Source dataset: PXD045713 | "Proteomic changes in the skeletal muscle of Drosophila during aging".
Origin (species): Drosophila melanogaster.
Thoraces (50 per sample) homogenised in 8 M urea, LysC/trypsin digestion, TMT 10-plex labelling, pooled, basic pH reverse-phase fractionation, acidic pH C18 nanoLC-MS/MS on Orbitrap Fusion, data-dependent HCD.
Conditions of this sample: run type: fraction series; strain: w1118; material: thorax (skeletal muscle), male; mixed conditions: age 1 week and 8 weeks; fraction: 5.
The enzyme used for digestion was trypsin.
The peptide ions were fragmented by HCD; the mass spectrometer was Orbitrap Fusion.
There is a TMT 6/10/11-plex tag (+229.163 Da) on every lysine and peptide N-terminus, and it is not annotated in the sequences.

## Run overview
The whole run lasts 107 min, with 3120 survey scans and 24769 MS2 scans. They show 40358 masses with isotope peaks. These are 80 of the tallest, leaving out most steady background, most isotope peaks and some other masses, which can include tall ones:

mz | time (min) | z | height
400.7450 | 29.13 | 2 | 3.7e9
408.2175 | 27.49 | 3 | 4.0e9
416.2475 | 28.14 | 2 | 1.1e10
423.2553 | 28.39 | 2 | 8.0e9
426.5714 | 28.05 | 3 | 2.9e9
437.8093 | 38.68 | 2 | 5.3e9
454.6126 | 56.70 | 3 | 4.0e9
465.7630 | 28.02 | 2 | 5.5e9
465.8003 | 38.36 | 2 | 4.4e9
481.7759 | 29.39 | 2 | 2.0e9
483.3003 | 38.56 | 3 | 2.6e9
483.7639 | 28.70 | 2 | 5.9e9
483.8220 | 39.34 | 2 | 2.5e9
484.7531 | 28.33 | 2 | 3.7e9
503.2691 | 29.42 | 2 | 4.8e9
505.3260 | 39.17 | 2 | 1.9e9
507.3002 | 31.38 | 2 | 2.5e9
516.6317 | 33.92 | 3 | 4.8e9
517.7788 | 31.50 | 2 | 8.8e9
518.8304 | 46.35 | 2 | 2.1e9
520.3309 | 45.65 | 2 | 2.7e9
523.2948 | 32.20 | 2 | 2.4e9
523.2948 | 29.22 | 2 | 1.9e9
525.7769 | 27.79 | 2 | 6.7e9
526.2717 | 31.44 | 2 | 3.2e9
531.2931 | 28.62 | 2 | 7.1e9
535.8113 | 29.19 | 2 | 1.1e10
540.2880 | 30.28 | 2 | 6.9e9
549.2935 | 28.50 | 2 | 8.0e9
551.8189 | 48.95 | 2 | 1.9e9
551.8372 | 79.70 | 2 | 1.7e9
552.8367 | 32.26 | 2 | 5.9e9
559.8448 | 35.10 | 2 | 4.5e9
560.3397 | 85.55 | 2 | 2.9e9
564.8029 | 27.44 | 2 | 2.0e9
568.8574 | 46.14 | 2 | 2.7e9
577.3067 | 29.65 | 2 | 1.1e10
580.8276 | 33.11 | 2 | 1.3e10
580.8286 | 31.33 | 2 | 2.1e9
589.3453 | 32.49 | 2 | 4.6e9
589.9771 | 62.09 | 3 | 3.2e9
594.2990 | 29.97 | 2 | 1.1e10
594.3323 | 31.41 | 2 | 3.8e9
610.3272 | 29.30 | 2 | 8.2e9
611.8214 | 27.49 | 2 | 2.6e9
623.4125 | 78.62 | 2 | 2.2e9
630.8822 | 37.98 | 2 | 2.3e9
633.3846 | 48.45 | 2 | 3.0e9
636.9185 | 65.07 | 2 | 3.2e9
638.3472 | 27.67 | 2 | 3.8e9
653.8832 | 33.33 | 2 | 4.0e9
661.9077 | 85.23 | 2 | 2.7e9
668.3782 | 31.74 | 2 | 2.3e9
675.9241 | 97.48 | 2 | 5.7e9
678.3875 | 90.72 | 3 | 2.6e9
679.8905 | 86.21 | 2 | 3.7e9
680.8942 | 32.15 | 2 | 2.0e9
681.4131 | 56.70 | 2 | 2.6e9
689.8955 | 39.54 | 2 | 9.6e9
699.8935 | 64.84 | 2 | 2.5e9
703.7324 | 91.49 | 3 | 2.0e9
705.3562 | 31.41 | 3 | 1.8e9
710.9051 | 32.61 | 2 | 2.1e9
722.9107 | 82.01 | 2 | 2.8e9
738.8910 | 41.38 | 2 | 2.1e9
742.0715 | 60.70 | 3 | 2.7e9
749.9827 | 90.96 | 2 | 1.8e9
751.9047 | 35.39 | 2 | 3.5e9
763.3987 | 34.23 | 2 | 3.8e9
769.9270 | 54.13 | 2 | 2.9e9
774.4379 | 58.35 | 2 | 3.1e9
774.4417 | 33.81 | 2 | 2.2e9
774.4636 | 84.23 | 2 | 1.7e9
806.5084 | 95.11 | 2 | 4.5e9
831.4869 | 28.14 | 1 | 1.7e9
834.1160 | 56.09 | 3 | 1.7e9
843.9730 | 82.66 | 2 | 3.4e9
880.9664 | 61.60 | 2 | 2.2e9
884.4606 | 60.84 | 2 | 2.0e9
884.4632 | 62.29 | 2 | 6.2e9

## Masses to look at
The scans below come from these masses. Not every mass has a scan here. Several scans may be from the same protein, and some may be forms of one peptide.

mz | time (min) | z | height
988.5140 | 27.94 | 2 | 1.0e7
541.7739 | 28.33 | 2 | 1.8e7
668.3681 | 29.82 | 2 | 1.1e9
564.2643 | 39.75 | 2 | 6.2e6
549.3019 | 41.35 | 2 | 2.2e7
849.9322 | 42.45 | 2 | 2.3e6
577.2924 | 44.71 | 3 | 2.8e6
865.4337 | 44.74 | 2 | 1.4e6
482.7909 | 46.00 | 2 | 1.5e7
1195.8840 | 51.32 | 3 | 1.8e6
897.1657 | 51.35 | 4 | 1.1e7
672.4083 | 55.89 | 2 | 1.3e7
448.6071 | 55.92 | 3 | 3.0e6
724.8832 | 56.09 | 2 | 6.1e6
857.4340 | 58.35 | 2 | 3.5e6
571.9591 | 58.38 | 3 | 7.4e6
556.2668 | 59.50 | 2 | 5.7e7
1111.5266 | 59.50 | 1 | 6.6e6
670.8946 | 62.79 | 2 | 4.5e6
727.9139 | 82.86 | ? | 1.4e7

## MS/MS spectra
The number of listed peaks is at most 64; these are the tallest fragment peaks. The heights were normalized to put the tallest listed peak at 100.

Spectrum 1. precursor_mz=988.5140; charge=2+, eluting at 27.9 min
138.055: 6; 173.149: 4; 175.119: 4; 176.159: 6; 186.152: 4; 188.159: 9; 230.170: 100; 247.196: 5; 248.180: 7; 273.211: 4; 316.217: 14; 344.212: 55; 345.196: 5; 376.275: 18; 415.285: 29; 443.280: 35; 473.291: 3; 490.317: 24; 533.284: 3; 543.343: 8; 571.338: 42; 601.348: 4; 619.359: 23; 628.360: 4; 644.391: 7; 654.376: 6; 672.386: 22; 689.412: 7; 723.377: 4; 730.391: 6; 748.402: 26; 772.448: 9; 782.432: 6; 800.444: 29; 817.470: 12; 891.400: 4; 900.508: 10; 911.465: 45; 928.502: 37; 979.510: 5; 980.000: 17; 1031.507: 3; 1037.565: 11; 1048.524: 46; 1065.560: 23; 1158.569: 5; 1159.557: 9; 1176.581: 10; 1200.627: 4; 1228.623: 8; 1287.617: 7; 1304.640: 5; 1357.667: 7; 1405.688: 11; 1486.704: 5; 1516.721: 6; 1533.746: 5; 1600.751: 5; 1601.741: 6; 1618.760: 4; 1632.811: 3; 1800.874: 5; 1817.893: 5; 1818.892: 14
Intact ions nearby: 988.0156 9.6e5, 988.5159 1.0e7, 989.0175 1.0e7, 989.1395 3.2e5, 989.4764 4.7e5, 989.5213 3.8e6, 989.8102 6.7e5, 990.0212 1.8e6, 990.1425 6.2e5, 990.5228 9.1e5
What it could be: {"NVQTQQHYEENK": "confident"}
Annotated peaks:
138.055: 6 (unassigned); 173.149: 4 (unassigned); 175.119: 4 (unassigned); 176.159: 6 (unassigned); 186.152: 4 (unassigned); 188.159: 9 (unassigned); 230.170: 100 (tag ion); 247.196: 5 (unassigned); 248.180: 7 (unassigned); 273.211: 4 (unassigned); 316.217: 14 (a1); 344.212: 55 (b1); 345.196: 5 (unassigned); 376.275: 18 (y1); 415.285: 29 (a2); 443.280: 35 (b2); 473.291: 3 (y2-NH3); 490.317: 24 (y2); 533.284: 3 (b7(2+)); 543.343: 8 (a3); 571.338: 42 (b3); 601.348: 4 (y3-H2O); 619.359: 23 (y3); 628.360: 4 (unassigned); 644.391: 7 (a4); 654.376: 6 (b4-H2O); 672.386: 22 (b4); 689.412: 7 (unassigned); 723.377: 4 (unassigned); 730.391: 6 (y4-H2O); 748.402: 26 (y4); 772.448: 9 (a5); 782.432: 6 (b5-H2O); 800.444: 29 (b5); 817.470: 12 (unassigned); 891.400: 4 (unassigned); 900.508: 10 (a6); 911.465: 45 (y5); 928.502: 37 (b6); 979.510: 5 (parent-H2O(2+)); 980.000: 17 (parent-NH3(2+)); 1031.507: 3 (unassigned); 1037.565: 11 (a7); 1048.524: 46 (y6); 1065.560: 23 (b7); 1158.569: 5 (y7-H2O); 1159.557: 9 (y7-NH3); 1176.581: 10 (y7); 1200.627: 4 (a8); 1228.623: 8 (b8); 1287.617: 7 (y8-NH3); 1304.640: 5 (y8); 1357.667: 7 (b9); 1405.688: 11 (y9); 1486.704: 5 (b10); 1516.721: 6 (y10-NH3); 1533.746: 5 (y10); 1600.751: 5 (b11); 1601.741: 6 (b11 13C); 1618.760: 4 (unassigned); 1632.811: 3 (y11); 1800.874: 5 (unassigned); 1817.893: 5 (unassigned); 1818.892: 14 (unassigned)

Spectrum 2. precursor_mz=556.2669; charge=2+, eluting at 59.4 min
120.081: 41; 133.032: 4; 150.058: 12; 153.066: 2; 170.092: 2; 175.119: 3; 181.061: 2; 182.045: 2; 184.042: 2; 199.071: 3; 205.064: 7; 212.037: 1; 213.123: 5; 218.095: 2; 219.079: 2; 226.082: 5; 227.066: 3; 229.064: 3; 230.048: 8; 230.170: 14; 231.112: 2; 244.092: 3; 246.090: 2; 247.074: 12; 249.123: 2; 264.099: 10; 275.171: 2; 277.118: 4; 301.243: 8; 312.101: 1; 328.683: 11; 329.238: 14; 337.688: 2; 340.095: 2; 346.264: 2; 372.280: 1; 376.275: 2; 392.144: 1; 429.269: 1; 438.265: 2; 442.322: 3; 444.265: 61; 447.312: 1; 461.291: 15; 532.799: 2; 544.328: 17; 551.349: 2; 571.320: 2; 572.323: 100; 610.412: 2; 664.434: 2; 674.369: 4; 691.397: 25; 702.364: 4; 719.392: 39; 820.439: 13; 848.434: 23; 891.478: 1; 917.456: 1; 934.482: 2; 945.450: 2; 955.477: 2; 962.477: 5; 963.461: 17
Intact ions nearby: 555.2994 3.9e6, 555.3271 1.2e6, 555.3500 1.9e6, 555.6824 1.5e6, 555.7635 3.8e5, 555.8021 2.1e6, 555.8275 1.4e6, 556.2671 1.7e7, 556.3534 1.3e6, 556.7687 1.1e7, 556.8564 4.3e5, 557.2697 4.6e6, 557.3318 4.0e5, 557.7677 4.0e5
What it could be: {"VDQFENM": "probable"}
Annotated peaks:
120.081: 41 (immonium F); 133.032: 4 (unassigned); 150.058: 12 (y1); 153.066: 2 (unassigned); 170.092: 2 (unassigned); 175.119: 3 (unassigned); 181.061: 2 (unassigned); 182.045: 2 (unassigned); 184.042: 2 (unassigned); 199.071: 3 (unassigned); 205.064: 7 (unassigned); 212.037: 1 (unassigned); 213.123: 5 (unassigned); 218.095: 2 (unassigned); 219.079: 2 (unassigned); 226.082: 5 (unassigned); 227.066: 3 (unassigned); 229.064: 3 (unassigned); 230.048: 8 (unassigned); 230.170: 14 (tag ion); 231.112: 2 (unassigned); 244.092: 3 (internal DQ); 246.090: 2 (y2-H2O); 247.074: 12 (y2-NH3); 249.123: 2 (internal FE-CO); 264.099: 10 (y2); 275.171: 2 (unassigned); 277.118: 4 (internal FE); 301.243: 8 (a1); 312.101: 1 (unassigned); 328.683: 11 (unassigned); 329.238: 14 (b1); 337.688: 2 (unassigned); 340.095: 2 (unassigned); 346.264: 2 (unassigned); 372.280: 1 (unassigned); 376.275: 2 (unassigned); 392.144: 1 (unassigned); 429.269: 1 (unassigned); 438.265: 2 (unassigned); 442.322: 3 (unassigned); 444.265: 61 (b2); 447.312: 1 (unassigned); 461.291: 15 (unassigned); 532.799: 2 (unassigned); 544.328: 17 (a3); 551.349: 2 (unassigned); 571.320: 2 (unassigned); 572.323: 100 (b3); 610.412: 2 (unassigned); 664.434: 2 (unassigned); 674.369: 4 (unassigned); 691.397: 25 (a4); 702.364: 4 (b4-NH3); 719.392: 39 (b4); 820.439: 13 (a5); 848.434: 23 (b5); 891.478: 1 (unassigned); 917.456: 1 (unassigned); 934.482: 2 (a6); 945.450: 2 (b6-NH3); 955.477: 2 (unassigned); 962.477: 5 (b6); 963.461: 17 (unassigned)

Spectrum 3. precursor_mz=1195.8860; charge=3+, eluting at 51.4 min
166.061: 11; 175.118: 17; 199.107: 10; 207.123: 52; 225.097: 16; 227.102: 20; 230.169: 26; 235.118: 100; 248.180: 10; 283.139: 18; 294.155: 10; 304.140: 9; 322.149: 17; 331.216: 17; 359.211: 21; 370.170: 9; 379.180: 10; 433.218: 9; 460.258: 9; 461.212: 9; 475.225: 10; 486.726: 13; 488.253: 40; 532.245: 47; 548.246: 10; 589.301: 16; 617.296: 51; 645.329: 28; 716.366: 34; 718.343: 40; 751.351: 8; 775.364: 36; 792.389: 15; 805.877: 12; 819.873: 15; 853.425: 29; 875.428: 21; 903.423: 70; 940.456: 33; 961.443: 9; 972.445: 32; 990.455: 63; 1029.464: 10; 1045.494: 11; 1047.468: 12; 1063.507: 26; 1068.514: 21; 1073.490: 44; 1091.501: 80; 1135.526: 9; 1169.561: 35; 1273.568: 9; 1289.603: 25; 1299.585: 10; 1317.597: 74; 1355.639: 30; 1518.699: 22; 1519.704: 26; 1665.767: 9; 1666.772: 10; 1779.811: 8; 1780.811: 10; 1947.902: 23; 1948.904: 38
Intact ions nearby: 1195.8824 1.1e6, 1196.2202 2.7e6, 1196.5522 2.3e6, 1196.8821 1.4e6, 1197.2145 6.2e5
What it could be: {"EEETGQSTPEPHSPANFYWTQSHAIGGNER": "confident"}
Annotated peaks:
166.061: 11 (unassigned); 175.118: 17 (y1); 199.107: 10 (internal TP); 207.123: 52 (internal PH-CO); 225.097: 16 (internal HS); 227.102: 20 (internal PE); 230.169: 26 (tag ion); 235.118: 100 (internal PH); 248.180: 10 (unassigned); 283.139: 18 (internal PAN); 294.155: 10 (unassigned); 304.140: 9 (internal PHS-H2O); 322.149: 17 (internal PHS); 331.216: 17 (a1); 359.211: 21 (b1); 370.170: 9 (internal SPAN); 379.180: 10 (unassigned); 433.218: 9 (unassigned); 460.258: 9 (a2); 461.212: 9 (internal PEPH); 475.225: 10 (y4); 486.726: 13 (unassigned); 488.253: 40 (b2); 532.245: 47 (y5); 548.246: 10 (internal PEPHS); 589.301: 16 (a3); 617.296: 51 (b3); 645.329: 28 (y6); 716.366: 34 (y7); 718.343: 40 (b4); 751.351: 8 (unassigned); 775.364: 36 (b5); 792.389: 15 (unassigned); 805.877: 12 (unassigned); 819.873: 15 (b13(2+)); 853.425: 29 (y8); 875.428: 21 (a6); 903.423: 70 (b6); 940.456: 33 (y9); 961.443: 9 (unassigned); 972.445: 32 (b7-H2O); 990.455: 63 (b7); 1029.464: 10 (unassigned); 1045.494: 11 (unassigned); 1047.468: 12 (unassigned); 1063.507: 26 (a8); 1068.514: 21 (y10); 1073.490: 44 (b8-H2O); 1091.501: 80 (b8); 1135.526: 9 (unassigned); 1169.561: 35 (y11); 1273.568: 9 (unassigned); 1289.603: 25 (y23-H2O(2+)); 1299.585: 10 (b10-H2O); 1317.597: 74 (b10); 1355.639: 30 (y12); 1518.699: 22 (y13); 1519.704: 26 (y13 13C); 1665.767: 9 (y14); 1666.772: 10 (y14 13C); 1779.811: 8 (y15); 1780.811: 10 (y15 13C); 1947.902: 23 (y17); 1948.904: 38 (y17 13C)

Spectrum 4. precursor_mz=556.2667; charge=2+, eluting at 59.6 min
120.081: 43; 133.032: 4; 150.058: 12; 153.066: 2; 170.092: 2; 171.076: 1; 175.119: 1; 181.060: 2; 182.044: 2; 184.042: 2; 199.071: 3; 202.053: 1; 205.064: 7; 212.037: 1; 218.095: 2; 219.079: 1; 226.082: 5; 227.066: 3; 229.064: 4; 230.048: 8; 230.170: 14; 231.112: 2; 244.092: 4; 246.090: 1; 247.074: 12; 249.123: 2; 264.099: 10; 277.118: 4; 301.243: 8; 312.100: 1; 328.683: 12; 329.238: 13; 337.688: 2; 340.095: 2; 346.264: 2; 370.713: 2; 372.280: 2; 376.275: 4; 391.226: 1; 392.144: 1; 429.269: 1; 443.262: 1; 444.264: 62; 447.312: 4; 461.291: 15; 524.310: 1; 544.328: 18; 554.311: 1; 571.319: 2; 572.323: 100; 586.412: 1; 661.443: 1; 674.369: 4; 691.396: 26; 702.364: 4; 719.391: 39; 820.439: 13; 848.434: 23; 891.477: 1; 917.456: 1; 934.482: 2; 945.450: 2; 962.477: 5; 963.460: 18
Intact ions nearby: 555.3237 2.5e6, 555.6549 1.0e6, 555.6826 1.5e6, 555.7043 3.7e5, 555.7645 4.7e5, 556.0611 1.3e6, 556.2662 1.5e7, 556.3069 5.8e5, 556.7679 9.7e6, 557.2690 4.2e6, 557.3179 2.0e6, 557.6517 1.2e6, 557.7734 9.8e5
Same precursor as scan 2 and at about the same time. Shared peaks include scan 2's b1, b2, b3, b4, b5, b6, y1 and y2.
What it could be: {"VDQFENM": "probable"}
Annotated peaks:
120.081: 43 (immonium F); 133.032: 4 (unassigned); 150.058: 12 (y1); 153.066: 2 (unassigned); 170.092: 2 (unassigned); 171.076: 1 (unassigned); 175.119: 1 (unassigned); 181.060: 2 (unassigned); 182.044: 2 (unassigned); 184.042: 2 (unassigned); 199.071: 3 (unassigned); 202.053: 1 (unassigned); 205.064: 7 (unassigned); 212.037: 1 (unassigned); 218.095: 2 (unassigned); 219.079: 1 (unassigned); 226.082: 5 (unassigned); 227.066: 3 (unassigned); 229.064: 4 (unassigned); 230.048: 8 (unassigned); 230.170: 14 (tag ion); 231.112: 2 (unassigned); 244.092: 4 (internal DQ); 246.090: 1 (y2-H2O); 247.074: 12 (y2-NH3); 249.123: 2 (internal FE-CO); 264.099: 10 (y2); 277.118: 4 (internal FE); 301.243: 8 (a1); 312.100: 1 (unassigned); 328.683: 12 (unassigned); 329.238: 13 (b1); 337.688: 2 (unassigned); 340.095: 2 (unassigned); 346.264: 2 (unassigned); 370.713: 2 (unassigned); 372.280: 2 (unassigned); 376.275: 4 (unassigned); 391.226: 1 (unassigned); 392.144: 1 (unassigned); 429.269: 1 (unassigned); 443.262: 1 (unassigned); 444.264: 62 (b2); 447.312: 4 (unassigned); 461.291: 15 (unassigned); 524.310: 1 (unassigned); 544.328: 18 (a3); 554.311: 1 (b3-H2O); 571.319: 2 (unassigned); 572.323: 100 (b3); 586.412: 1 (unassigned); 661.443: 1 (unassigned); 674.369: 4 (unassigned); 691.396: 26 (a4); 702.364: 4 (b4-NH3); 719.391: 39 (b4); 820.439: 13 (a5); 848.434: 23 (b5); 891.477: 1 (unassigned); 917.456: 1 (unassigned); 934.482: 2 (a6); 945.450: 2 (b6-NH3); 962.477: 5 (b6); 963.460: 18 (unassigned)

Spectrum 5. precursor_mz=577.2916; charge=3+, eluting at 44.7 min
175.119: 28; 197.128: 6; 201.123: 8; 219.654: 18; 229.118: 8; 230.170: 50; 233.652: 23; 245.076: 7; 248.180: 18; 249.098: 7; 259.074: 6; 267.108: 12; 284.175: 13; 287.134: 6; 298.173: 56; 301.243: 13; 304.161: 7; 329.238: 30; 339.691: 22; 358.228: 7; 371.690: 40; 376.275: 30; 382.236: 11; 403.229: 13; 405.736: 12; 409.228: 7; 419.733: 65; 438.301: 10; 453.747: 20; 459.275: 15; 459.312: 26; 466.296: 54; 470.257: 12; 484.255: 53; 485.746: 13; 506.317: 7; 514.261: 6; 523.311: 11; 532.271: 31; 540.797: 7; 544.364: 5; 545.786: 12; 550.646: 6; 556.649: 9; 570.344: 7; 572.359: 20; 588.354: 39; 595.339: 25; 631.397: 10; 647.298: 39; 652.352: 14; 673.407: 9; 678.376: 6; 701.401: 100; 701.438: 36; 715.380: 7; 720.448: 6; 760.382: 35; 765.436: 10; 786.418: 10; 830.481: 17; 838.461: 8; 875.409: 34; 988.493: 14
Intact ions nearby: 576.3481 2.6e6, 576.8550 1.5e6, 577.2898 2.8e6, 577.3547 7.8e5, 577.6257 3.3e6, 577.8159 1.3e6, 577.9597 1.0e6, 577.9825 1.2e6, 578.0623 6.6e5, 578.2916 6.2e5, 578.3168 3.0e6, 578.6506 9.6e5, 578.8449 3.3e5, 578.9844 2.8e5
What it could be: {"VHEM(ox)LDIDEVER": "confident"}
Annotated peaks:
175.119: 28 (y1); 197.128: 6 (unassigned); 201.123: 8 (unassigned); 219.654: 18 (unassigned); 229.118: 8 (unassigned); 230.170: 50 (tag ion); 233.652: 23 (b2(2+)); 245.076: 7 (unassigned); 248.180: 18 (unassigned); 249.098: 7 (unassigned); 259.074: 6 (unassigned); 267.108: 12 (unassigned); 284.175: 13 (unassigned); 287.134: 6 (y2-NH3); 298.173: 56 (b3(2+)); 301.243: 13 (a1); 304.161: 7 (y2); 329.238: 30 (b1); 339.691: 22 (unassigned); 358.228: 7 (unassigned); 371.690: 40 (b4(2+)); 376.275: 30 (unassigned); 382.236: 11 (unassigned); 403.229: 13 (y3); 405.736: 12 (unassigned); 409.228: 7 (unassigned); 419.733: 65 (unassigned); 438.301: 10 (a2); 453.747: 20 (unassigned); 459.275: 15 (unassigned); 459.312: 26 (unassigned); 466.296: 54 (b2); 470.257: 12 (unassigned); 484.255: 53 (unassigned); 485.746: 13 (b6(2+)); 506.317: 7 (unassigned); 514.261: 6 (y4-H2O); 523.311: 11 (unassigned); 532.271: 31 (y4); 540.797: 7 (unassigned); 544.364: 5 (unassigned); 545.786: 12 (unassigned); 550.646: 6 (unassigned); 556.649: 9 (unassigned); 570.344: 7 (unassigned); 572.359: 20 (unassigned); 588.354: 39 (unassigned); 595.339: 25 (b3); 631.397: 10 (unassigned); 647.298: 39 (y5); 652.352: 14 (unassigned); 673.407: 9 (unassigned); 678.376: 6 (b4-CH4SO); 701.401: 100 (unassigned); 701.438: 36 (unassigned); 715.380: 7 (unassigned); 720.448: 6 (unassigned); 760.382: 35 (y6); 765.436: 10 (unassigned); 786.418: 10 (unassigned); 830.481: 17 (unassigned); 838.461: 8 (unassigned); 875.409: 34 (y7); 988.493: 14 (y8)
Probably mixed in: QTIEHEIEM(ox)K, charge 3, m/z 577.98; its peaks: 376.28 (y1), 459.28 (b2), 523.31 (y2), 572.36 (b3), 652.35 (y3), 701.40 (b4), 765.44 (y4), 838.46 (b5)

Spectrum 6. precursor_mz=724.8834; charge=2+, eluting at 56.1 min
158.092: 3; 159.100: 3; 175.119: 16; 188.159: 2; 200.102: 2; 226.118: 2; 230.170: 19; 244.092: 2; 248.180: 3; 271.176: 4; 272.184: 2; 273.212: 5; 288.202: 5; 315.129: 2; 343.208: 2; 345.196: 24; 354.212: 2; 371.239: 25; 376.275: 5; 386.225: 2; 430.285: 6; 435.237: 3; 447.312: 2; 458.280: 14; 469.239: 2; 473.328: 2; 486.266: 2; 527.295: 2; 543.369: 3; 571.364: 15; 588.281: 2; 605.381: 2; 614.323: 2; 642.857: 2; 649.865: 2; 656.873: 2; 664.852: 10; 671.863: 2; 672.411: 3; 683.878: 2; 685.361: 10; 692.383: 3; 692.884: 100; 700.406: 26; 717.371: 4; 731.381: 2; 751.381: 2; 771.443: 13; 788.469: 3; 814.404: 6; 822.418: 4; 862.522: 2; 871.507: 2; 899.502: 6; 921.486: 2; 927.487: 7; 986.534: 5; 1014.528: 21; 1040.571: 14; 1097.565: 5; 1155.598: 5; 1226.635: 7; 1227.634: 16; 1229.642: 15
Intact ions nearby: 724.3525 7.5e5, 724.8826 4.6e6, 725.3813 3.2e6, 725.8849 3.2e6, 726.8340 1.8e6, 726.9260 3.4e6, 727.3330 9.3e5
What it could be: {"DLLEAQDM(ox)IR": "confident"}
Annotated peaks:
158.092: 3 (y1-NH3); 159.100: 3 (unassigned); 175.119: 16 (y1); 188.159: 2 (unassigned); 200.102: 2 (unassigned); 226.118: 2 (unassigned); 230.170: 19 (tag ion); 244.092: 2 (unassigned); 248.180: 3 (unassigned); 271.176: 4 (y2-NH3); 272.184: 2 (unassigned); 273.212: 5 (unassigned); 288.202: 5 (y2); 315.129: 2 (internal AQD); 343.208: 2 (unassigned); 345.196: 24 (b1); 354.212: 2 (unassigned); 371.239: 25 (y3-CH4SO); 376.275: 5 (unassigned); 386.225: 2 (unassigned); 430.285: 6 (a2); 435.237: 3 (y3); 447.312: 2 (unassigned); 458.280: 14 (b2); 469.239: 2 (unassigned); 473.328: 2 (unassigned); 486.266: 2 (y4-CH4SO); 527.295: 2 (unassigned); 543.369: 3 (a3); 571.364: 15 (b3); 588.281: 2 (unassigned); 605.381: 2 (unassigned); 614.323: 2 (y5-CH4SO); 642.857: 2 (unassigned); 649.865: 2 (unassigned); 656.873: 2 (unassigned); 664.852: 10 (unassigned); 671.863: 2 (unassigned); 672.411: 3 (a4); 683.878: 2 (unassigned); 685.361: 10 (y6-CH4SO); 692.383: 3 (unassigned); 692.884: 100 (parent-CH4SO(2+)); 700.406: 26 (b4); 717.371: 4 (unassigned); 731.381: 2 (unassigned); 751.381: 2 (unassigned); 771.443: 13 (b5); 788.469: 3 (unassigned); 814.404: 6 (y7-CH4SO); 822.418: 4 (unassigned); 862.522: 2 (unassigned); 871.507: 2 (a6); 899.502: 6 (b6); 921.486: 2 (unassigned); 927.487: 7 (y8-CH4SO); 986.534: 5 (a7); 1014.528: 21 (b7); 1040.571: 14 (y9-CH4SO); 1097.565: 5 (b8-CH4SO); 1155.598: 5 (unassigned); 1226.635: 7 (unassigned); 1227.634: 16 (unassigned); 1229.642: 15 (unassigned)

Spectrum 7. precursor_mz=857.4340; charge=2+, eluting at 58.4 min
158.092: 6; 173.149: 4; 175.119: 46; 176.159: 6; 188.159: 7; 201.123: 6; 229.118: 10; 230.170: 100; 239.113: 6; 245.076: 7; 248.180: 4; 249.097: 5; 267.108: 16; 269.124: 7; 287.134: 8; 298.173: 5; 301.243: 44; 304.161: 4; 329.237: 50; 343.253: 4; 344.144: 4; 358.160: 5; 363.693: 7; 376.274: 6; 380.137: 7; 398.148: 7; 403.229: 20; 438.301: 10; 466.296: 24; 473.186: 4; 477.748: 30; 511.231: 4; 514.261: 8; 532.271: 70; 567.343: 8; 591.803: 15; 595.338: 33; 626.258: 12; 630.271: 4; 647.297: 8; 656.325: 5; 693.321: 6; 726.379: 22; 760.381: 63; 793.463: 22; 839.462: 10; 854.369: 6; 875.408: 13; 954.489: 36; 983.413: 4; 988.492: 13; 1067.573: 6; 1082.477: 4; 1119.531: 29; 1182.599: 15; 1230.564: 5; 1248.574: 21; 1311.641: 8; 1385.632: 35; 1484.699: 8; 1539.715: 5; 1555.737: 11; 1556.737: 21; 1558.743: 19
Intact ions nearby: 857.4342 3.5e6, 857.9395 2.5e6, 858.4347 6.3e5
Relative to scan 5, this peptide measures about 16.00 Da lighter. Shared peaks include scan 5's y1, y2, y3, y4, y5, y6, y7 and y8. Moved by the same mass, divided by the ion's charge: scan 5's b6(2+) to 477.75.
What it could be: {"VHEMLDIDEVER": "confident"}
Annotated peaks:
158.092: 6 (y1-NH3); 173.149: 4 (unassigned); 175.119: 46 (y1); 176.159: 6 (unassigned); 188.159: 7 (unassigned); 201.123: 6 (internal LD-CO); 229.118: 10 (internal LD); 230.170: 100 (tag ion); 239.113: 6 (internal HE-CO); 245.076: 7 (internal DE); 248.180: 4 (unassigned); 249.097: 5 (internal HE-H2O); 267.108: 16 (internal HE); 269.124: 7 (unassigned); 287.134: 8 (y2-NH3); 298.173: 5 (unassigned); 301.243: 44 (a1); 304.161: 4 (y2); 329.237: 50 (b1); 343.253: 4 (unassigned); 344.144: 4 (internal DID); 358.160: 5 (internal IDE); 363.693: 7 (unassigned); 376.274: 6 (unassigned); 380.137: 7 (internal HEM-H2O); 398.148: 7 (internal HEM); 403.229: 20 (y3); 438.301: 10 (a2); 466.296: 24 (b2); 473.186: 4 (internal DIDE); 477.748: 30 (b6(2+)); 511.231: 4 (internal HEML); 514.261: 8 (y4-H2O); 532.271: 70 (y4); 567.343: 8 (a3); 591.803: 15 (b8(2+)); 595.338: 33 (b3); 626.258: 12 (unassigned); 630.271: 4 (y5-NH3); 647.297: 8 (y5); 656.325: 5 (b9(2+)); 693.321: 6 (y11(2+)); 726.379: 22 (b4); 760.381: 63 (y6); 793.463: 22 (unassigned); 839.462: 10 (b5); 854.369: 6 (unassigned); 875.408: 13 (y7); 954.489: 36 (b6); 983.413: 4 (unassigned); 988.492: 13 (y8); 1067.573: 6 (b7); 1082.477: 4 (unassigned); 1119.531: 29 (y9); 1182.599: 15 (b8); 1230.564: 5 (y10-H2O); 1248.574: 21 (y10); 1311.641: 8 (b9); 1385.632: 35 (y11); 1484.699: 8 (unassigned); 1539.715: 5 (unassigned); 1555.737: 11 (unassigned); 1556.737: 21 (unassigned); 1558.743: 19 (unassigned)

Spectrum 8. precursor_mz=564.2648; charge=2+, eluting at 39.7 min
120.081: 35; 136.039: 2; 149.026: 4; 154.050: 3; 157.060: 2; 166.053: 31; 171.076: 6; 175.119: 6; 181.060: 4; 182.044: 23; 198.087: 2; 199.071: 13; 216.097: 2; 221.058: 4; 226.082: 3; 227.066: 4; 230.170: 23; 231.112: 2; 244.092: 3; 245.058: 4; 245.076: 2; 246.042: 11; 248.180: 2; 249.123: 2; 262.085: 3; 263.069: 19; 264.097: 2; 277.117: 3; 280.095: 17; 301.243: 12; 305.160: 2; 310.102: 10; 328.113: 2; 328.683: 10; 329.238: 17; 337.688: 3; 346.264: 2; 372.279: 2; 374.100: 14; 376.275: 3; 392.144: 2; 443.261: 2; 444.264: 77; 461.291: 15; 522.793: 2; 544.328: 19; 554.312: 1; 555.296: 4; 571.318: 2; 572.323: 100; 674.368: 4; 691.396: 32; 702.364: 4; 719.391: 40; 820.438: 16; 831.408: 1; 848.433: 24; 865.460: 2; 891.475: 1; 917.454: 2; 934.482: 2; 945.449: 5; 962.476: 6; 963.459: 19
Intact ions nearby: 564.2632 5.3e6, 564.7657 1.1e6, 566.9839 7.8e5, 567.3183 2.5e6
Compared with scan 2, this peptide measures about 16.00 Da heavier. Recurring here: scan 2's b1, b2, b3, b4, b5 and b6. Shifted by that mass: scan 2's y1 to 166.05, y2 to 280.10.
What it could be: {"VDQFENM(ox)": "confident"}
Annotated peaks:
120.081: 35 (immonium F); 136.039: 2 (unassigned); 149.026: 4 (unassigned); 154.050: 3 (unassigned); 157.060: 2 (unassigned); 166.053: 31 (y1); 171.076: 6 (unassigned); 175.119: 6 (unassigned); 181.060: 4 (unassigned); 182.044: 23 (unassigned); 198.087: 2 (unassigned); 199.071: 13 (unassigned); 216.097: 2 (y2-CH4SO); 221.058: 4 (unassigned); 226.082: 3 (unassigned); 227.066: 4 (unassigned); 230.170: 23 (tag ion); 231.112: 2 (unassigned); 244.092: 3 (internal DQ); 245.058: 4 (unassigned); 245.076: 2 (unassigned); 246.042: 11 (unassigned); 248.180: 2 (unassigned); 249.123: 2 (internal FE-CO); 262.085: 3 (y2-H2O); 263.069: 19 (y2-NH3); 264.097: 2 (unassigned); 277.117: 3 (internal FE); 280.095: 17 (y2); 301.243: 12 (a1); 305.160: 2 (unassigned); 310.102: 10 (unassigned); 328.113: 2 (unassigned); 328.683: 10 (unassigned); 329.238: 17 (b1); 337.688: 3 (unassigned); 346.264: 2 (unassigned); 372.279: 2 (unassigned); 374.100: 14 (unassigned); 376.275: 3 (unassigned); 392.144: 2 (unassigned); 443.261: 2 (unassigned); 444.264: 77 (b2); 461.291: 15 (unassigned); 522.793: 2 (unassigned); 544.328: 19 (a3); 554.312: 1 (b3-H2O); 555.296: 4 (b3-NH3); 571.318: 2 (unassigned); 572.323: 100 (b3); 674.368: 4 (unassigned); 691.396: 32 (a4); 702.364: 4 (b4-NH3); 719.391: 40 (b4); 820.438: 16 (a5); 831.408: 1 (b5-NH3); 848.433: 24 (b5); 865.460: 2 (unassigned); 891.475: 1 (unassigned); 917.454: 2 (unassigned); 934.482: 2 (a6); 945.449: 5 (b6-NH3); 962.476: 6 (b6); 963.459: 19 (unassigned)

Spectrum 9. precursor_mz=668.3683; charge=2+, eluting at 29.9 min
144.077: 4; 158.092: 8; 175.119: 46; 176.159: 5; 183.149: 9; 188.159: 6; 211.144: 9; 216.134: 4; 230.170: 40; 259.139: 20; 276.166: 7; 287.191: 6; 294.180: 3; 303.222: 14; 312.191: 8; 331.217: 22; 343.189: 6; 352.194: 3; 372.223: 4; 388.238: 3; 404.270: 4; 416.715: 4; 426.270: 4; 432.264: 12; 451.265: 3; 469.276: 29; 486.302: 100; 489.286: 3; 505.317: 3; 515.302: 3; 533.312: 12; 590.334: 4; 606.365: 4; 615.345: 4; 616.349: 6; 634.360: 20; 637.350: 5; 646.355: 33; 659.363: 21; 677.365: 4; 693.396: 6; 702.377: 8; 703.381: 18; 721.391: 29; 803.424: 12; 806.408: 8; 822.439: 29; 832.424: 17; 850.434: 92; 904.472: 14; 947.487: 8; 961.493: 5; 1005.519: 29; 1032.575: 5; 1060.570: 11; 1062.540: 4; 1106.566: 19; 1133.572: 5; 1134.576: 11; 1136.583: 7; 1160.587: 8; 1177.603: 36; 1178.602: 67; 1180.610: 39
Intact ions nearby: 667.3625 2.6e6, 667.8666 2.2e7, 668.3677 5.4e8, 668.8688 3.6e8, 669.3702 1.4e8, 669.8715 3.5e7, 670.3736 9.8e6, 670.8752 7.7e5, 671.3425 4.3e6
What it could be: {"TTTTSEPLTR": "confident"}
Annotated peaks:
144.077: 4 (unassigned); 158.092: 8 (y1-NH3); 175.119: 46 (y1); 176.159: 5 (unassigned); 183.149: 9 (internal PL-CO); 188.159: 6 (unassigned); 211.144: 9 (internal PL); 216.134: 4 (unassigned); 230.170: 40 (tag ion); 259.139: 20 (y2-NH3); 276.166: 7 (y2); 287.191: 6 (unassigned); 294.180: 3 (internal PLT-H2O); 303.222: 14 (a1); 312.191: 8 (internal PLT); 331.217: 22 (b1); 343.189: 6 (unassigned); 352.194: 3 (unassigned); 372.223: 4 (y3-NH3); 388.238: 3 (unassigned); 404.270: 4 (a2); 416.715: 4 (unassigned); 426.270: 4 (unassigned); 432.264: 12 (b2); 451.265: 3 (unassigned); 469.276: 29 (y4-NH3); 486.302: 100 (y4); 489.286: 3 (unassigned); 505.317: 3 (a3); 515.302: 3 (b3-H2O); 533.312: 12 (b3); 590.334: 4 (unassigned); 606.365: 4 (a4); 615.345: 4 (y5); 616.349: 6 (b4-H2O); 634.360: 20 (b4); 637.350: 5 (unassigned); 646.355: 33 (unassigned); 659.363: 21 (parent-H2O(2+)); 677.365: 4 (unassigned); 693.396: 6 (a5); 702.377: 8 (y6); 703.381: 18 (b5-H2O); 721.391: 29 (b5); 803.424: 12 (y7); 806.408: 8 (unassigned); 822.439: 29 (a6); 832.424: 17 (b6-H2O); 850.434: 92 (b6); 904.472: 14 (y8); 947.487: 8 (b7); 961.493: 5 (unassigned); 1005.519: 29 (y9); 1032.575: 5 (a8); 1060.570: 11 (b8); 1062.540: 4 (unassigned); 1106.566: 19 (unassigned); 1133.572: 5 (unassigned); 1134.576: 11 (unassigned); 1136.583: 7 (unassigned); 1160.587: 8 (unassigned); 1177.603: 36 (unassigned); 1178.602: 67 (unassigned); 1180.610: 39 (unassigned)

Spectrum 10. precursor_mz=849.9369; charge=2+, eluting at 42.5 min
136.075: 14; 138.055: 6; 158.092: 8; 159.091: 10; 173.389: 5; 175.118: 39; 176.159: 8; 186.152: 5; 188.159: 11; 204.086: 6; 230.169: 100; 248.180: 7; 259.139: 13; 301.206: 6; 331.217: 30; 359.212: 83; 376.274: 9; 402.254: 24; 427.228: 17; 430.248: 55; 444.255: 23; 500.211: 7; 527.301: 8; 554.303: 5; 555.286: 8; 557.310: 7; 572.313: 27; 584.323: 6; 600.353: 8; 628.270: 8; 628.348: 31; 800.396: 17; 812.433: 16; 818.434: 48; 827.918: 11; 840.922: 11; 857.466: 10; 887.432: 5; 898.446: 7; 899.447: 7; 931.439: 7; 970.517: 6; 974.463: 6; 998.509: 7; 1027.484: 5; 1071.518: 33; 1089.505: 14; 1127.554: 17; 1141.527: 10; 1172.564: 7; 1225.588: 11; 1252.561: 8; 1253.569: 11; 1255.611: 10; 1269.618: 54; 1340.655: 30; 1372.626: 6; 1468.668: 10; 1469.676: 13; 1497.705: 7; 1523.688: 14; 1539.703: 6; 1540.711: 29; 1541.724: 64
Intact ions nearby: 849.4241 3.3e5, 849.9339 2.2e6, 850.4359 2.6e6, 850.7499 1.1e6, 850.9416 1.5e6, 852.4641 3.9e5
What it could be: {"EAPTPSWEQPATR": "confident"}
Annotated peaks:
136.075: 14 (unassigned); 138.055: 6 (unassigned); 158.092: 8 (y1-NH3); 159.091: 10 (immonium W); 173.389: 5 (unassigned); 175.118: 39 (y1); 176.159: 8 (unassigned); 186.152: 5 (unassigned); 188.159: 11 (unassigned); 204.086: 6 (unassigned); 230.169: 100 (tag ion); 248.180: 7 (unassigned); 259.139: 13 (y2-NH3); 301.206: 6 (unassigned); 331.217: 30 (a1); 359.212: 83 (b1); 376.274: 9 (unassigned); 402.254: 24 (a2); 427.228: 17 (y4-NH3); 430.248: 55 (b2); 444.255: 23 (y4); 500.211: 7 (internal PSWE); 527.301: 8 (b3); 554.303: 5 (y5-H2O); 555.286: 8 (y5-NH3); 557.310: 7 (unassigned); 572.313: 27 (y5); 584.323: 6 (unassigned); 600.353: 8 (a4); 628.270: 8 (internal PSWEQ); 628.348: 31 (b4); 800.396: 17 (unassigned); 812.433: 16 (b6); 818.434: 48 (unassigned); 827.918: 11 (unassigned); 840.922: 11 (parent-H2O(2+)); 857.466: 10 (unassigned); 887.432: 5 (y7); 898.446: 7 (unassigned); 899.447: 7 (unassigned); 931.439: 7 (unassigned); 970.517: 6 (a7); 974.463: 6 (y8); 998.509: 7 (b7); 1027.484: 5 (unassigned); 1071.518: 33 (y9); 1089.505: 14 (unassigned); 1127.554: 17 (b8); 1141.527: 10 (unassigned); 1172.564: 7 (y10); 1225.588: 11 (unassigned); 1252.561: 8 (unassigned); 1253.569: 11 (unassigned); 1255.611: 10 (b9); 1269.618: 54 (y11); 1340.655: 30 (y12); 1372.626: 6 (unassigned); 1468.668: 10 (unassigned); 1469.676: 13 (unassigned); 1497.705: 7 (unassigned); 1523.688: 14 (unassigned); 1539.703: 6 (unassigned); 1540.711: 29 (unassigned); 1541.724: 64 (unassigned)

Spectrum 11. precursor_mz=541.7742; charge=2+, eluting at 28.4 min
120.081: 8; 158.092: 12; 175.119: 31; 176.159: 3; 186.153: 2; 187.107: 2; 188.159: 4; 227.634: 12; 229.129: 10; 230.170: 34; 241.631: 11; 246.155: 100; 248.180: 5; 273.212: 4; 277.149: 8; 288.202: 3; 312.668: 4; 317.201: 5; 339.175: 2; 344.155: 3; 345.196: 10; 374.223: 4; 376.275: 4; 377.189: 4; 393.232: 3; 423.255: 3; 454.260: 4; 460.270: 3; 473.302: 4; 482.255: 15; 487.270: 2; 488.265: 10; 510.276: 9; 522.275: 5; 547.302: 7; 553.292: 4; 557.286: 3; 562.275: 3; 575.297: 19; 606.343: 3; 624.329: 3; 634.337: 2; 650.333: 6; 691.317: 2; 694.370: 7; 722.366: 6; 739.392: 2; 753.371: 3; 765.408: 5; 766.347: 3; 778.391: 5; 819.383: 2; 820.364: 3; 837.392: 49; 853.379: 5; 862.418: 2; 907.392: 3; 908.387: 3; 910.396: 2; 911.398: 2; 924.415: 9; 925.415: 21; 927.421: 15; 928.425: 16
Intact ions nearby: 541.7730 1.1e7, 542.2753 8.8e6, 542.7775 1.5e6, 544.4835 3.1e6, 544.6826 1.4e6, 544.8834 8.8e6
What it could be: {"SGNSFDAR": "confident"}
Annotated peaks:
120.081: 8 (immonium F); 158.092: 12 (y1-NH3); 175.119: 31 (y1); 176.159: 3 (unassigned); 186.153: 2 (unassigned); 187.107: 2 (unassigned); 188.159: 4 (unassigned); 227.634: 12 (unassigned); 229.129: 10 (y2-NH3); 230.170: 34 (tag ion); 241.631: 11 (unassigned); 246.155: 100 (y2); 248.180: 5 (unassigned); 273.212: 4 (unassigned); 277.149: 8 (unassigned); 288.202: 3 (unassigned); 312.668: 4 (unassigned); 317.201: 5 (b1); 339.175: 2 (unassigned); 344.155: 3 (y3-NH3); 345.196: 10 (unassigned); 374.223: 4 (b2); 376.275: 4 (unassigned); 377.189: 4 (unassigned); 393.232: 3 (unassigned); 423.255: 3 (unassigned); 454.260: 4 (unassigned); 460.270: 3 (a3); 473.302: 4 (unassigned); 482.255: 15 (unassigned); 487.270: 2 (unassigned); 488.265: 10 (b3); 510.276: 9 (unassigned); 522.275: 5 (unassigned); 547.302: 7 (a4); 553.292: 4 (unassigned); 557.286: 3 (b4-H2O); 562.275: 3 (unassigned); 575.297: 19 (b4); 606.343: 3 (unassigned); 624.329: 3 (unassigned); 634.337: 2 (unassigned); 650.333: 6 (unassigned); 691.317: 2 (y6-H2O); 694.370: 7 (a5); 722.366: 6 (b5); 739.392: 2 (unassigned); 753.371: 3 (unassigned); 765.408: 5 (unassigned); 766.347: 3 (y7); 778.391: 5 (unassigned); 819.383: 2 (b6-H2O); 820.364: 3 (b6-NH3); 837.392: 49 (b6); 853.379: 5 (unassigned); 862.418: 2 (unassigned); 907.392: 3 (unassigned); 908.387: 3 (unassigned); 910.396: 2 (unassigned); 911.398: 2 (unassigned); 924.415: 9 (unassigned); 925.415: 21 (unassigned); 927.421: 15 (unassigned); 928.425: 16 (unassigned)

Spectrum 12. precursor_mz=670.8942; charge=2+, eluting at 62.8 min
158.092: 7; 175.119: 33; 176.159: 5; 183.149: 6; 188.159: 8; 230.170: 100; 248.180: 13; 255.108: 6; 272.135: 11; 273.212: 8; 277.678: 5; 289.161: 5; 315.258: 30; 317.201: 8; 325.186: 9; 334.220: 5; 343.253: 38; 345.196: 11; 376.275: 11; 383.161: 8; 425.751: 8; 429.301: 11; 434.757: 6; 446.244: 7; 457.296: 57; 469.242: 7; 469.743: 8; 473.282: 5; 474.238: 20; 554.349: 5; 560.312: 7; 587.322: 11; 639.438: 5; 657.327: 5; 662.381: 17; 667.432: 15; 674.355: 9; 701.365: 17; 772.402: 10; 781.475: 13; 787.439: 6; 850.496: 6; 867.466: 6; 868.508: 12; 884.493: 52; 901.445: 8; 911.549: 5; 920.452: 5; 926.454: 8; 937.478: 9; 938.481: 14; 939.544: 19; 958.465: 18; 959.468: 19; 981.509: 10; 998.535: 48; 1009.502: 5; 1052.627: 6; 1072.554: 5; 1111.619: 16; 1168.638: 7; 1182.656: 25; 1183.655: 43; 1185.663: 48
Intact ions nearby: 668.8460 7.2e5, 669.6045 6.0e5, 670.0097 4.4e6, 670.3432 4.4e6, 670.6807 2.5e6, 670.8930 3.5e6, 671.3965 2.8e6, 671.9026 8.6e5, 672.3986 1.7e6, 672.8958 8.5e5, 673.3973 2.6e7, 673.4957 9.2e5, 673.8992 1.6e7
What it could be: {"LNPLNSALNR": "confident"}
Annotated peaks:
158.092: 7 (y1-NH3); 175.119: 33 (y1); 176.159: 5 (unassigned); 183.149: 6 (unassigned); 188.159: 8 (unassigned); 230.170: 100 (tag ion); 248.180: 13 (unassigned); 255.108: 6 (unassigned); 272.135: 11 (y2-NH3); 273.212: 8 (unassigned); 277.678: 5 (unassigned); 289.161: 5 (y2); 315.258: 30 (a1); 317.201: 8 (unassigned); 325.186: 9 (internal NPL); 334.220: 5 (unassigned); 343.253: 38 (b1); 345.196: 11 (unassigned); 376.275: 11 (unassigned); 383.161: 8 (unassigned); 425.751: 8 (unassigned); 429.301: 11 (a2); 434.757: 6 (unassigned); 446.244: 7 (unassigned); 457.296: 57 (b2); 469.242: 7 (unassigned); 469.743: 8 (unassigned); 473.282: 5 (y4); 474.238: 20 (unassigned); 554.349: 5 (b3); 560.312: 7 (y5); 587.322: 11 (unassigned); 639.438: 5 (a4); 657.327: 5 (y6-NH3); 662.381: 17 (parent-NH3(2+)); 667.432: 15 (b4); 674.355: 9 (y6); 701.365: 17 (unassigned); 772.402: 10 (unassigned); 781.475: 13 (b5); 787.439: 6 (y7); 850.496: 6 (b6-H2O); 867.466: 6 (y8-NH3); 868.508: 12 (b6); 884.493: 52 (y8); 901.445: 8 (unassigned); 911.549: 5 (a7); 920.452: 5 (unassigned); 926.454: 8 (unassigned); 937.478: 9 (unassigned); 938.481: 14 (unassigned); 939.544: 19 (b7); 958.465: 18 (unassigned); 959.468: 19 (unassigned); 981.509: 10 (y9-NH3); 998.535: 48 (y9); 1009.502: 5 (unassigned); 1052.627: 6 (b8); 1072.554: 5 (unassigned); 1111.619: 16 (unassigned); 1168.638: 7 (unassigned); 1182.656: 25 (unassigned); 1183.655: 43 (unassigned); 1185.663: 48 (unassigned)

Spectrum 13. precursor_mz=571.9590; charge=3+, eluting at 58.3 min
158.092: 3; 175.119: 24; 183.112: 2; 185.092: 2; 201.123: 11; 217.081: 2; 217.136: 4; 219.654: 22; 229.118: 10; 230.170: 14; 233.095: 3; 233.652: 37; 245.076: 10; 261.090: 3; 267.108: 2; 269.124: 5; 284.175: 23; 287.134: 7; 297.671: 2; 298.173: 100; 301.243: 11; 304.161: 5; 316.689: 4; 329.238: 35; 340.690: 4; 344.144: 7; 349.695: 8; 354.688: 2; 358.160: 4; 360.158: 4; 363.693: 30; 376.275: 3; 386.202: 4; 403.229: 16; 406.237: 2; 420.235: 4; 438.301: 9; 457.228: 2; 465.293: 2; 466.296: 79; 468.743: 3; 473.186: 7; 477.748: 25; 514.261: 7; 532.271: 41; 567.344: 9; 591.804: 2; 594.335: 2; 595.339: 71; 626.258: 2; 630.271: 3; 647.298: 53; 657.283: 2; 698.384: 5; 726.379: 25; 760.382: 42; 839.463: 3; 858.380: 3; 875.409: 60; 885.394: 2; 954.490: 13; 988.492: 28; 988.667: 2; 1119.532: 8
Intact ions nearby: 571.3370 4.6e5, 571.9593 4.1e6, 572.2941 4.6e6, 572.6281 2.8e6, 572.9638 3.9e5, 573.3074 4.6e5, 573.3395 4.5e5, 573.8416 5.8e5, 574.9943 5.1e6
The same neutral mass as scan 7, in a different charge state and at about the same time. Shared peaks include scan 7's y2, y3, y4, y5, y6, y7, y8 and y9.
What it could be: {"VHEMLDIDEVER": "confident"}
Annotated peaks:
158.092: 3 (y1-NH3); 175.119: 24 (y1); 183.112: 2 (unassigned); 185.092: 2 (unassigned); 201.123: 11 (internal LD-CO); 217.081: 2 (internal DE-CO); 217.136: 4 (unassigned); 219.654: 22 (unassigned); 229.118: 10 (internal LD); 230.170: 14 (tag ion); 233.095: 3 (internal EM-CO); 233.652: 37 (b2(2+)); 245.076: 10 (internal DE); 261.090: 3 (internal EM); 267.108: 2 (internal HE); 269.124: 5 (unassigned); 284.175: 23 (unassigned); 287.134: 7 (y2-NH3); 297.671: 2 (unassigned); 298.173: 100 (b3(2+)); 301.243: 11 (a1); 304.161: 5 (y2); 316.689: 4 (unassigned); 329.238: 35 (b1); 340.690: 4 (unassigned); 344.144: 7 (internal DID); 349.695: 8 (unassigned); 354.688: 2 (b4-H2O(2+)); 358.160: 4 (internal IDE); 360.158: 4 (internal MLD); 363.693: 30 (b4(2+)); 376.275: 3 (unassigned); 386.202: 4 (y3-NH3); 403.229: 16 (y3); 406.237: 2 (unassigned); 420.235: 4 (b5(2+)); 438.301: 9 (a2); 457.228: 2 (internal LDID); 465.293: 2 (unassigned); 466.296: 79 (b2); 468.743: 3 (b6-H2O(2+)); 473.186: 7 (internal DIDE); 477.748: 25 (b6(2+)); 514.261: 7 (y4-H2O); 532.271: 41 (y4); 567.344: 9 (a3); 591.804: 2 (b8(2+)); 594.335: 2 (unassigned); 595.339: 71 (b3); 626.258: 2 (unassigned); 630.271: 3 (y5-NH3); 647.298: 53 (y5); 657.283: 2 (unassigned); 698.384: 5 (a4); 726.379: 25 (b4); 760.382: 42 (y6); 839.463: 3 (b5); 858.380: 3 (y7-NH3); 875.409: 60 (y7); 885.394: 2 (unassigned); 954.490: 13 (b6); 988.492: 28 (y8); 988.667: 2 (unassigned); 1119.532: 8 (y9)

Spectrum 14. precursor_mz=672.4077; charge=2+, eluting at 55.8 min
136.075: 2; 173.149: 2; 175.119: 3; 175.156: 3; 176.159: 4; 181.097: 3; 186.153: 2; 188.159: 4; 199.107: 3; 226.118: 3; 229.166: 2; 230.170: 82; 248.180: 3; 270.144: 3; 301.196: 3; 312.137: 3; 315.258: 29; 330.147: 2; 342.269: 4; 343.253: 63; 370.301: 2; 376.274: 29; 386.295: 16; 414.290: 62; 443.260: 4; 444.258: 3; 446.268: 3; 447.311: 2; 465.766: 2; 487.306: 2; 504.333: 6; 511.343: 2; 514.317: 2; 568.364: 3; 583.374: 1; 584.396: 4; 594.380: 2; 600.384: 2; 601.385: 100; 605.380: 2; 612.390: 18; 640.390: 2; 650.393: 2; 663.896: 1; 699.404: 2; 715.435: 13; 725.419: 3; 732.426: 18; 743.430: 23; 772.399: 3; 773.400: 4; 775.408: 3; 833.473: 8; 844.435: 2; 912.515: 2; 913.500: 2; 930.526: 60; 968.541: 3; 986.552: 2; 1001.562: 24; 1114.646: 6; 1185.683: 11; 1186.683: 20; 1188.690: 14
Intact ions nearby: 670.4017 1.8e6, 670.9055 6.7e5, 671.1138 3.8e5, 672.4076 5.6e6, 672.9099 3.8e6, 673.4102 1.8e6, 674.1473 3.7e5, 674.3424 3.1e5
What it could be: {"LAPTMPQK": "confident"}
Annotated peaks:
136.075: 2 (unassigned); 173.149: 2 (unassigned); 175.119: 3 (unassigned); 175.156: 3 (unassigned); 176.159: 4 (unassigned); 181.097: 3 (internal PT-H2O); 186.153: 2 (unassigned); 188.159: 4 (unassigned); 199.107: 3 (internal PT); 226.118: 3 (internal PQ); 229.166: 2 (unassigned); 230.170: 82 (tag ion); 248.180: 3 (unassigned); 270.144: 3 (internal APT); 301.196: 3 (unassigned); 312.137: 3 (internal PTM-H2O); 315.258: 29 (a1); 330.147: 2 (internal PTM); 342.269: 4 (unassigned); 343.253: 63 (b1); 370.301: 2 (unassigned); 376.274: 29 (y1); 386.295: 16 (a2); 414.290: 62 (b2); 443.260: 4 (unassigned); 444.258: 3 (unassigned); 446.268: 3 (unassigned); 447.311: 2 (unassigned); 465.766: 2 (y6(2+)); 487.306: 2 (y2-NH3); 504.333: 6 (y2); 511.343: 2 (b3); 514.317: 2 (unassigned); 568.364: 3 (unassigned); 583.374: 1 (y3-H2O); 584.396: 4 (a4); 594.380: 2 (b4-H2O); 600.384: 2 (unassigned); 601.385: 100 (y3); 605.380: 2 (unassigned); 612.390: 18 (b4); 640.390: 2 (unassigned); 650.393: 2 (unassigned); 663.896: 1 (parent-NH3(2+)); 699.404: 2 (unassigned); 715.435: 13 (a5); 725.419: 3 (b5-H2O); 732.426: 18 (y4); 743.430: 23 (b5); 772.399: 3 (unassigned); 773.400: 4 (unassigned); 775.408: 3 (unassigned); 833.473: 8 (y5); 844.435: 2 (unassigned); 912.515: 2 (y6-H2O); 913.500: 2 (y6-NH3); 930.526: 60 (y6); 968.541: 3 (b7); 986.552: 2 (unassigned); 1001.562: 24 (y7); 1114.646: 6 (unassigned); 1185.683: 11 (unassigned); 1186.683: 20 (unassigned); 1188.690: 14 (unassigned)

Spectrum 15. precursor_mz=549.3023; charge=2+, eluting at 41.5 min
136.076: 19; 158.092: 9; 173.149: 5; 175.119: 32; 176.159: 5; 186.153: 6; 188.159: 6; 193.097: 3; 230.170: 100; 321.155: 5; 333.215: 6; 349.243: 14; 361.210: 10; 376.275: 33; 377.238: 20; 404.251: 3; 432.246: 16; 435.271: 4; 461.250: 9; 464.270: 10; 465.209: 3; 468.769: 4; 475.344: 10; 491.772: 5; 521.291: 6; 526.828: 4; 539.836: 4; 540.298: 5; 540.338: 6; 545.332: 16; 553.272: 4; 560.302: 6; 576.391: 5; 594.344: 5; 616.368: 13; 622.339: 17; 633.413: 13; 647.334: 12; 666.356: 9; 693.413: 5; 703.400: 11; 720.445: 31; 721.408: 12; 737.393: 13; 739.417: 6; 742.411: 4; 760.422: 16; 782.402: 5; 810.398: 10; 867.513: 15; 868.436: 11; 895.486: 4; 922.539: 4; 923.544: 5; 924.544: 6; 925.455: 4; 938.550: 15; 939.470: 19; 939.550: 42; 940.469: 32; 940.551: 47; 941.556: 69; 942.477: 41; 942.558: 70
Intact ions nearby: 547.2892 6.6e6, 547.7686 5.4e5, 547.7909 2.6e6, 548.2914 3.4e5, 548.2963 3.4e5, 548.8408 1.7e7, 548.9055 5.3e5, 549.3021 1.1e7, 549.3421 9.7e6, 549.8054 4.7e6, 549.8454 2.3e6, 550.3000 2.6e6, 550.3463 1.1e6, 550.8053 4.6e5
What it could be: {"MALASGYR": "confident"}
Annotated peaks:
136.076: 19 (immonium Y); 158.092: 9 (y1-NH3); 173.149: 5 (unassigned); 175.119: 32 (y1); 176.159: 5 (unassigned); 186.153: 6 (unassigned); 188.159: 6 (unassigned); 193.097: 3 (unassigned); 230.170: 100 (tag ion); 321.155: 5 (y2-NH3); 333.215: 6 (a1); 349.243: 14 (unassigned); 361.210: 10 (b1); 376.275: 33 (unassigned); 377.238: 20 (unassigned); 404.251: 3 (a2); 432.246: 16 (b2); 435.271: 4 (unassigned); 461.250: 9 (unassigned); 464.270: 10 (unassigned); 465.209: 3 (y4-NH3); 468.769: 4 (unassigned); 475.344: 10 (unassigned); 491.772: 5 (unassigned); 521.291: 6 (unassigned); 526.828: 4 (unassigned); 539.836: 4 (unassigned); 540.298: 5 (parent-H2O(2+)); 540.338: 6 (unassigned); 545.332: 16 (b3); 553.272: 4 (y5); 560.302: 6 (unassigned); 576.391: 5 (unassigned); 594.344: 5 (unassigned); 616.368: 13 (b4); 622.339: 17 (unassigned); 633.413: 13 (unassigned); 647.334: 12 (unassigned); 666.356: 9 (y6); 693.413: 5 (unassigned); 703.400: 11 (b5); 720.445: 31 (unassigned); 721.408: 12 (unassigned); 737.393: 13 (y7); 739.417: 6 (unassigned); 742.411: 4 (b6-H2O); 760.422: 16 (b6); 782.402: 5 (unassigned); 810.398: 10 (unassigned); 867.513: 15 (unassigned); 868.436: 11 (unassigned); 895.486: 4 (unassigned); 922.539: 4 (unassigned); 923.544: 5 (unassigned); 924.544: 6 (unassigned); 925.455: 4 (unassigned); 938.550: 15 (unassigned); 939.470: 19 (unassigned); 939.550: 42 (unassigned); 940.469: 32 (unassigned); 940.551: 47 (unassigned); 941.556: 69 (unassigned); 942.477: 41 (unassigned); 942.558: 70 (unassigned)

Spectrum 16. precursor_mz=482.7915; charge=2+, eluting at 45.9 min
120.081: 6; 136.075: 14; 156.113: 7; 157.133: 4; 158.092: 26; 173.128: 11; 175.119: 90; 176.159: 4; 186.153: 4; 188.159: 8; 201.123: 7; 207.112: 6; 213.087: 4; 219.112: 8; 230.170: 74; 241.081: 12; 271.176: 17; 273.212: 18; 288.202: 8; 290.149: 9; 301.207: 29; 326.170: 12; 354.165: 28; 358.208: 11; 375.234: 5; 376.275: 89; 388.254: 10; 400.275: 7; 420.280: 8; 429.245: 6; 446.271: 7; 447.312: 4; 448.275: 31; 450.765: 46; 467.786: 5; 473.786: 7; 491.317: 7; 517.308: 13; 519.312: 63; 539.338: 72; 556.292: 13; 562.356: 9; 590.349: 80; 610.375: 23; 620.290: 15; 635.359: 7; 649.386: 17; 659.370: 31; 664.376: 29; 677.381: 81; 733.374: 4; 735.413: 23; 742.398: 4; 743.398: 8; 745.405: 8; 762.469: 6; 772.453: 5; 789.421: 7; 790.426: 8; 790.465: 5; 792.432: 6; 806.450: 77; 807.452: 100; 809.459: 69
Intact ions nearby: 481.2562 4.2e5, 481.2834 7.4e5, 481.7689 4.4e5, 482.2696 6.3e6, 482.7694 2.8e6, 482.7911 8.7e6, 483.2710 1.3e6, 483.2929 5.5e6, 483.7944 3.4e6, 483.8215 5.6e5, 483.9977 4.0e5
What it could be: {"AFAASLR": "confident"}
Annotated peaks:
120.081: 6 (immonium F); 136.075: 14 (unassigned); 156.113: 7 (unassigned); 157.133: 4 (unassigned); 158.092: 26 (y1-NH3); 173.128: 11 (internal SL-CO); 175.119: 90 (y1); 176.159: 4 (unassigned); 186.153: 4 (unassigned); 188.159: 8 (unassigned); 201.123: 7 (internal SL); 207.112: 6 (unassigned); 213.087: 4 (unassigned); 219.112: 8 (internal FA); 230.170: 74 (tag ion); 241.081: 12 (unassigned); 271.176: 17 (y2-NH3); 273.212: 18 (a1); 288.202: 8 (y2); 290.149: 9 (internal FAA); 301.207: 29 (b1); 326.170: 12 (unassigned); 354.165: 28 (unassigned); 358.208: 11 (y3-NH3); 375.234: 5 (y3); 376.275: 89 (unassigned); 388.254: 10 (unassigned); 400.275: 7 (unassigned); 420.280: 8 (a2); 429.245: 6 (y4-NH3); 446.271: 7 (y4); 447.312: 4 (unassigned); 448.275: 31 (b2); 450.765: 46 (unassigned); 467.786: 5 (unassigned); 473.786: 7 (parent-H2O(2+)); 491.317: 7 (a3); 517.308: 13 (y5); 519.312: 63 (b3); 539.338: 72 (unassigned); 556.292: 13 (unassigned); 562.356: 9 (a4); 590.349: 80 (b4); 610.375: 23 (unassigned); 620.290: 15 (unassigned); 635.359: 7 (unassigned); 649.386: 17 (a5); 659.370: 31 (b5-H2O); 664.376: 29 (y6); 677.381: 81 (b5); 733.374: 4 (unassigned); 735.413: 23 (unassigned); 742.398: 4 (unassigned); 743.398: 8 (unassigned); 745.405: 8 (unassigned); 762.469: 6 (a6); 772.453: 5 (b6-H2O); 789.421: 7 (unassigned); 790.426: 8 (unassigned); 790.465: 5 (b6); 792.432: 6 (unassigned); 806.450: 77 (unassigned); 807.452: 100 (unassigned); 809.459: 69 (unassigned)

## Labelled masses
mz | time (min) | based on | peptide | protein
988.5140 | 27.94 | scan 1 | NVQTQQHYEENK | Uncharacterized protein, isoform T (M9PDW8)
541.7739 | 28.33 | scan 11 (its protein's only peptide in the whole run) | SGNSFDAR | LD21545p (Q7JW66) (rests on one peptide)
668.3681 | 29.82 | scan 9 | TTTTSEPLTR | Uncharacterized protein, isoform T (M9PDW8)
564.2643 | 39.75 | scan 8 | VDQFENM(ox) | Moe
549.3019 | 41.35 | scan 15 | MALASGYR | Strn-Mlck
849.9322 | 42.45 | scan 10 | EAPTPSWEQPATR | Uncharacterized protein, isoform T (M9PDW8)
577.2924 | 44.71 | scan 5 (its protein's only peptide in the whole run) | VHEM(ox)LDIDEVER | Vps20-RA (rests on one peptide)
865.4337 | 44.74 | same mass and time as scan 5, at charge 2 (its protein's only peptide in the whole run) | VHEM(ox)LDIDEVER | Vps20-RA (rests on one peptide)
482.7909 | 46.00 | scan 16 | AFAASLR | Uncharacterized protein, isoform T (M9PDW8)
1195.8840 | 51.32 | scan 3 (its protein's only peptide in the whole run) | EEETGQSTPEPHSPANFYWTQSHAIGGNER | Zasp52 (or a close relative) (rests on one peptide)
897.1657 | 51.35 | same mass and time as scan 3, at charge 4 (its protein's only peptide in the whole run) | EEETGQSTPEPHSPANFYWTQSHAIGGNER | Zasp52 (or a close relative) (rests on one peptide)
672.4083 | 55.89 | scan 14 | LAPTMPQK | Uncharacterized protein, isoform T (M9PDW8)
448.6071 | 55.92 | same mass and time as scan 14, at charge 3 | LAPTMPQK | Uncharacterized protein, isoform T (M9PDW8)
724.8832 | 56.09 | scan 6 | DLLEAQDM(ox)IR | Moe
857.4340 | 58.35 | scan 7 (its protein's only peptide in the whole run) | VHEMLDIDEVER | Vps20-RA (rests on one peptide)
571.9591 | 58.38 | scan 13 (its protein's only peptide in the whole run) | VHEMLDIDEVER | Vps20-RA (rests on one peptide)
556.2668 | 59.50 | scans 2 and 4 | VDQFENM | Moe
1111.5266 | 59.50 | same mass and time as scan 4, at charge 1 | VDQFENM | Moe
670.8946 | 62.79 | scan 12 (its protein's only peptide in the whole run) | LNPLNSALNR | crhbp (rests on one peptide)
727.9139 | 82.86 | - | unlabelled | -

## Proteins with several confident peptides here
- Scans 1, 9, 10, 14 and 16: 5 peptides of Uncharacterized protein, isoform T (CG3950, M9PDW8). These scans cover residues 321-332, 578-590, 701-710, 725-731 and 2059-2066 of its 5182 residues.
- Scans 2, 4, 6 and 8: 2 peptides of Moesin/ezrin/radixin homolog 1 (Moe, P46150). These scans cover residues 358-367 and 572-578 of its 578 residues.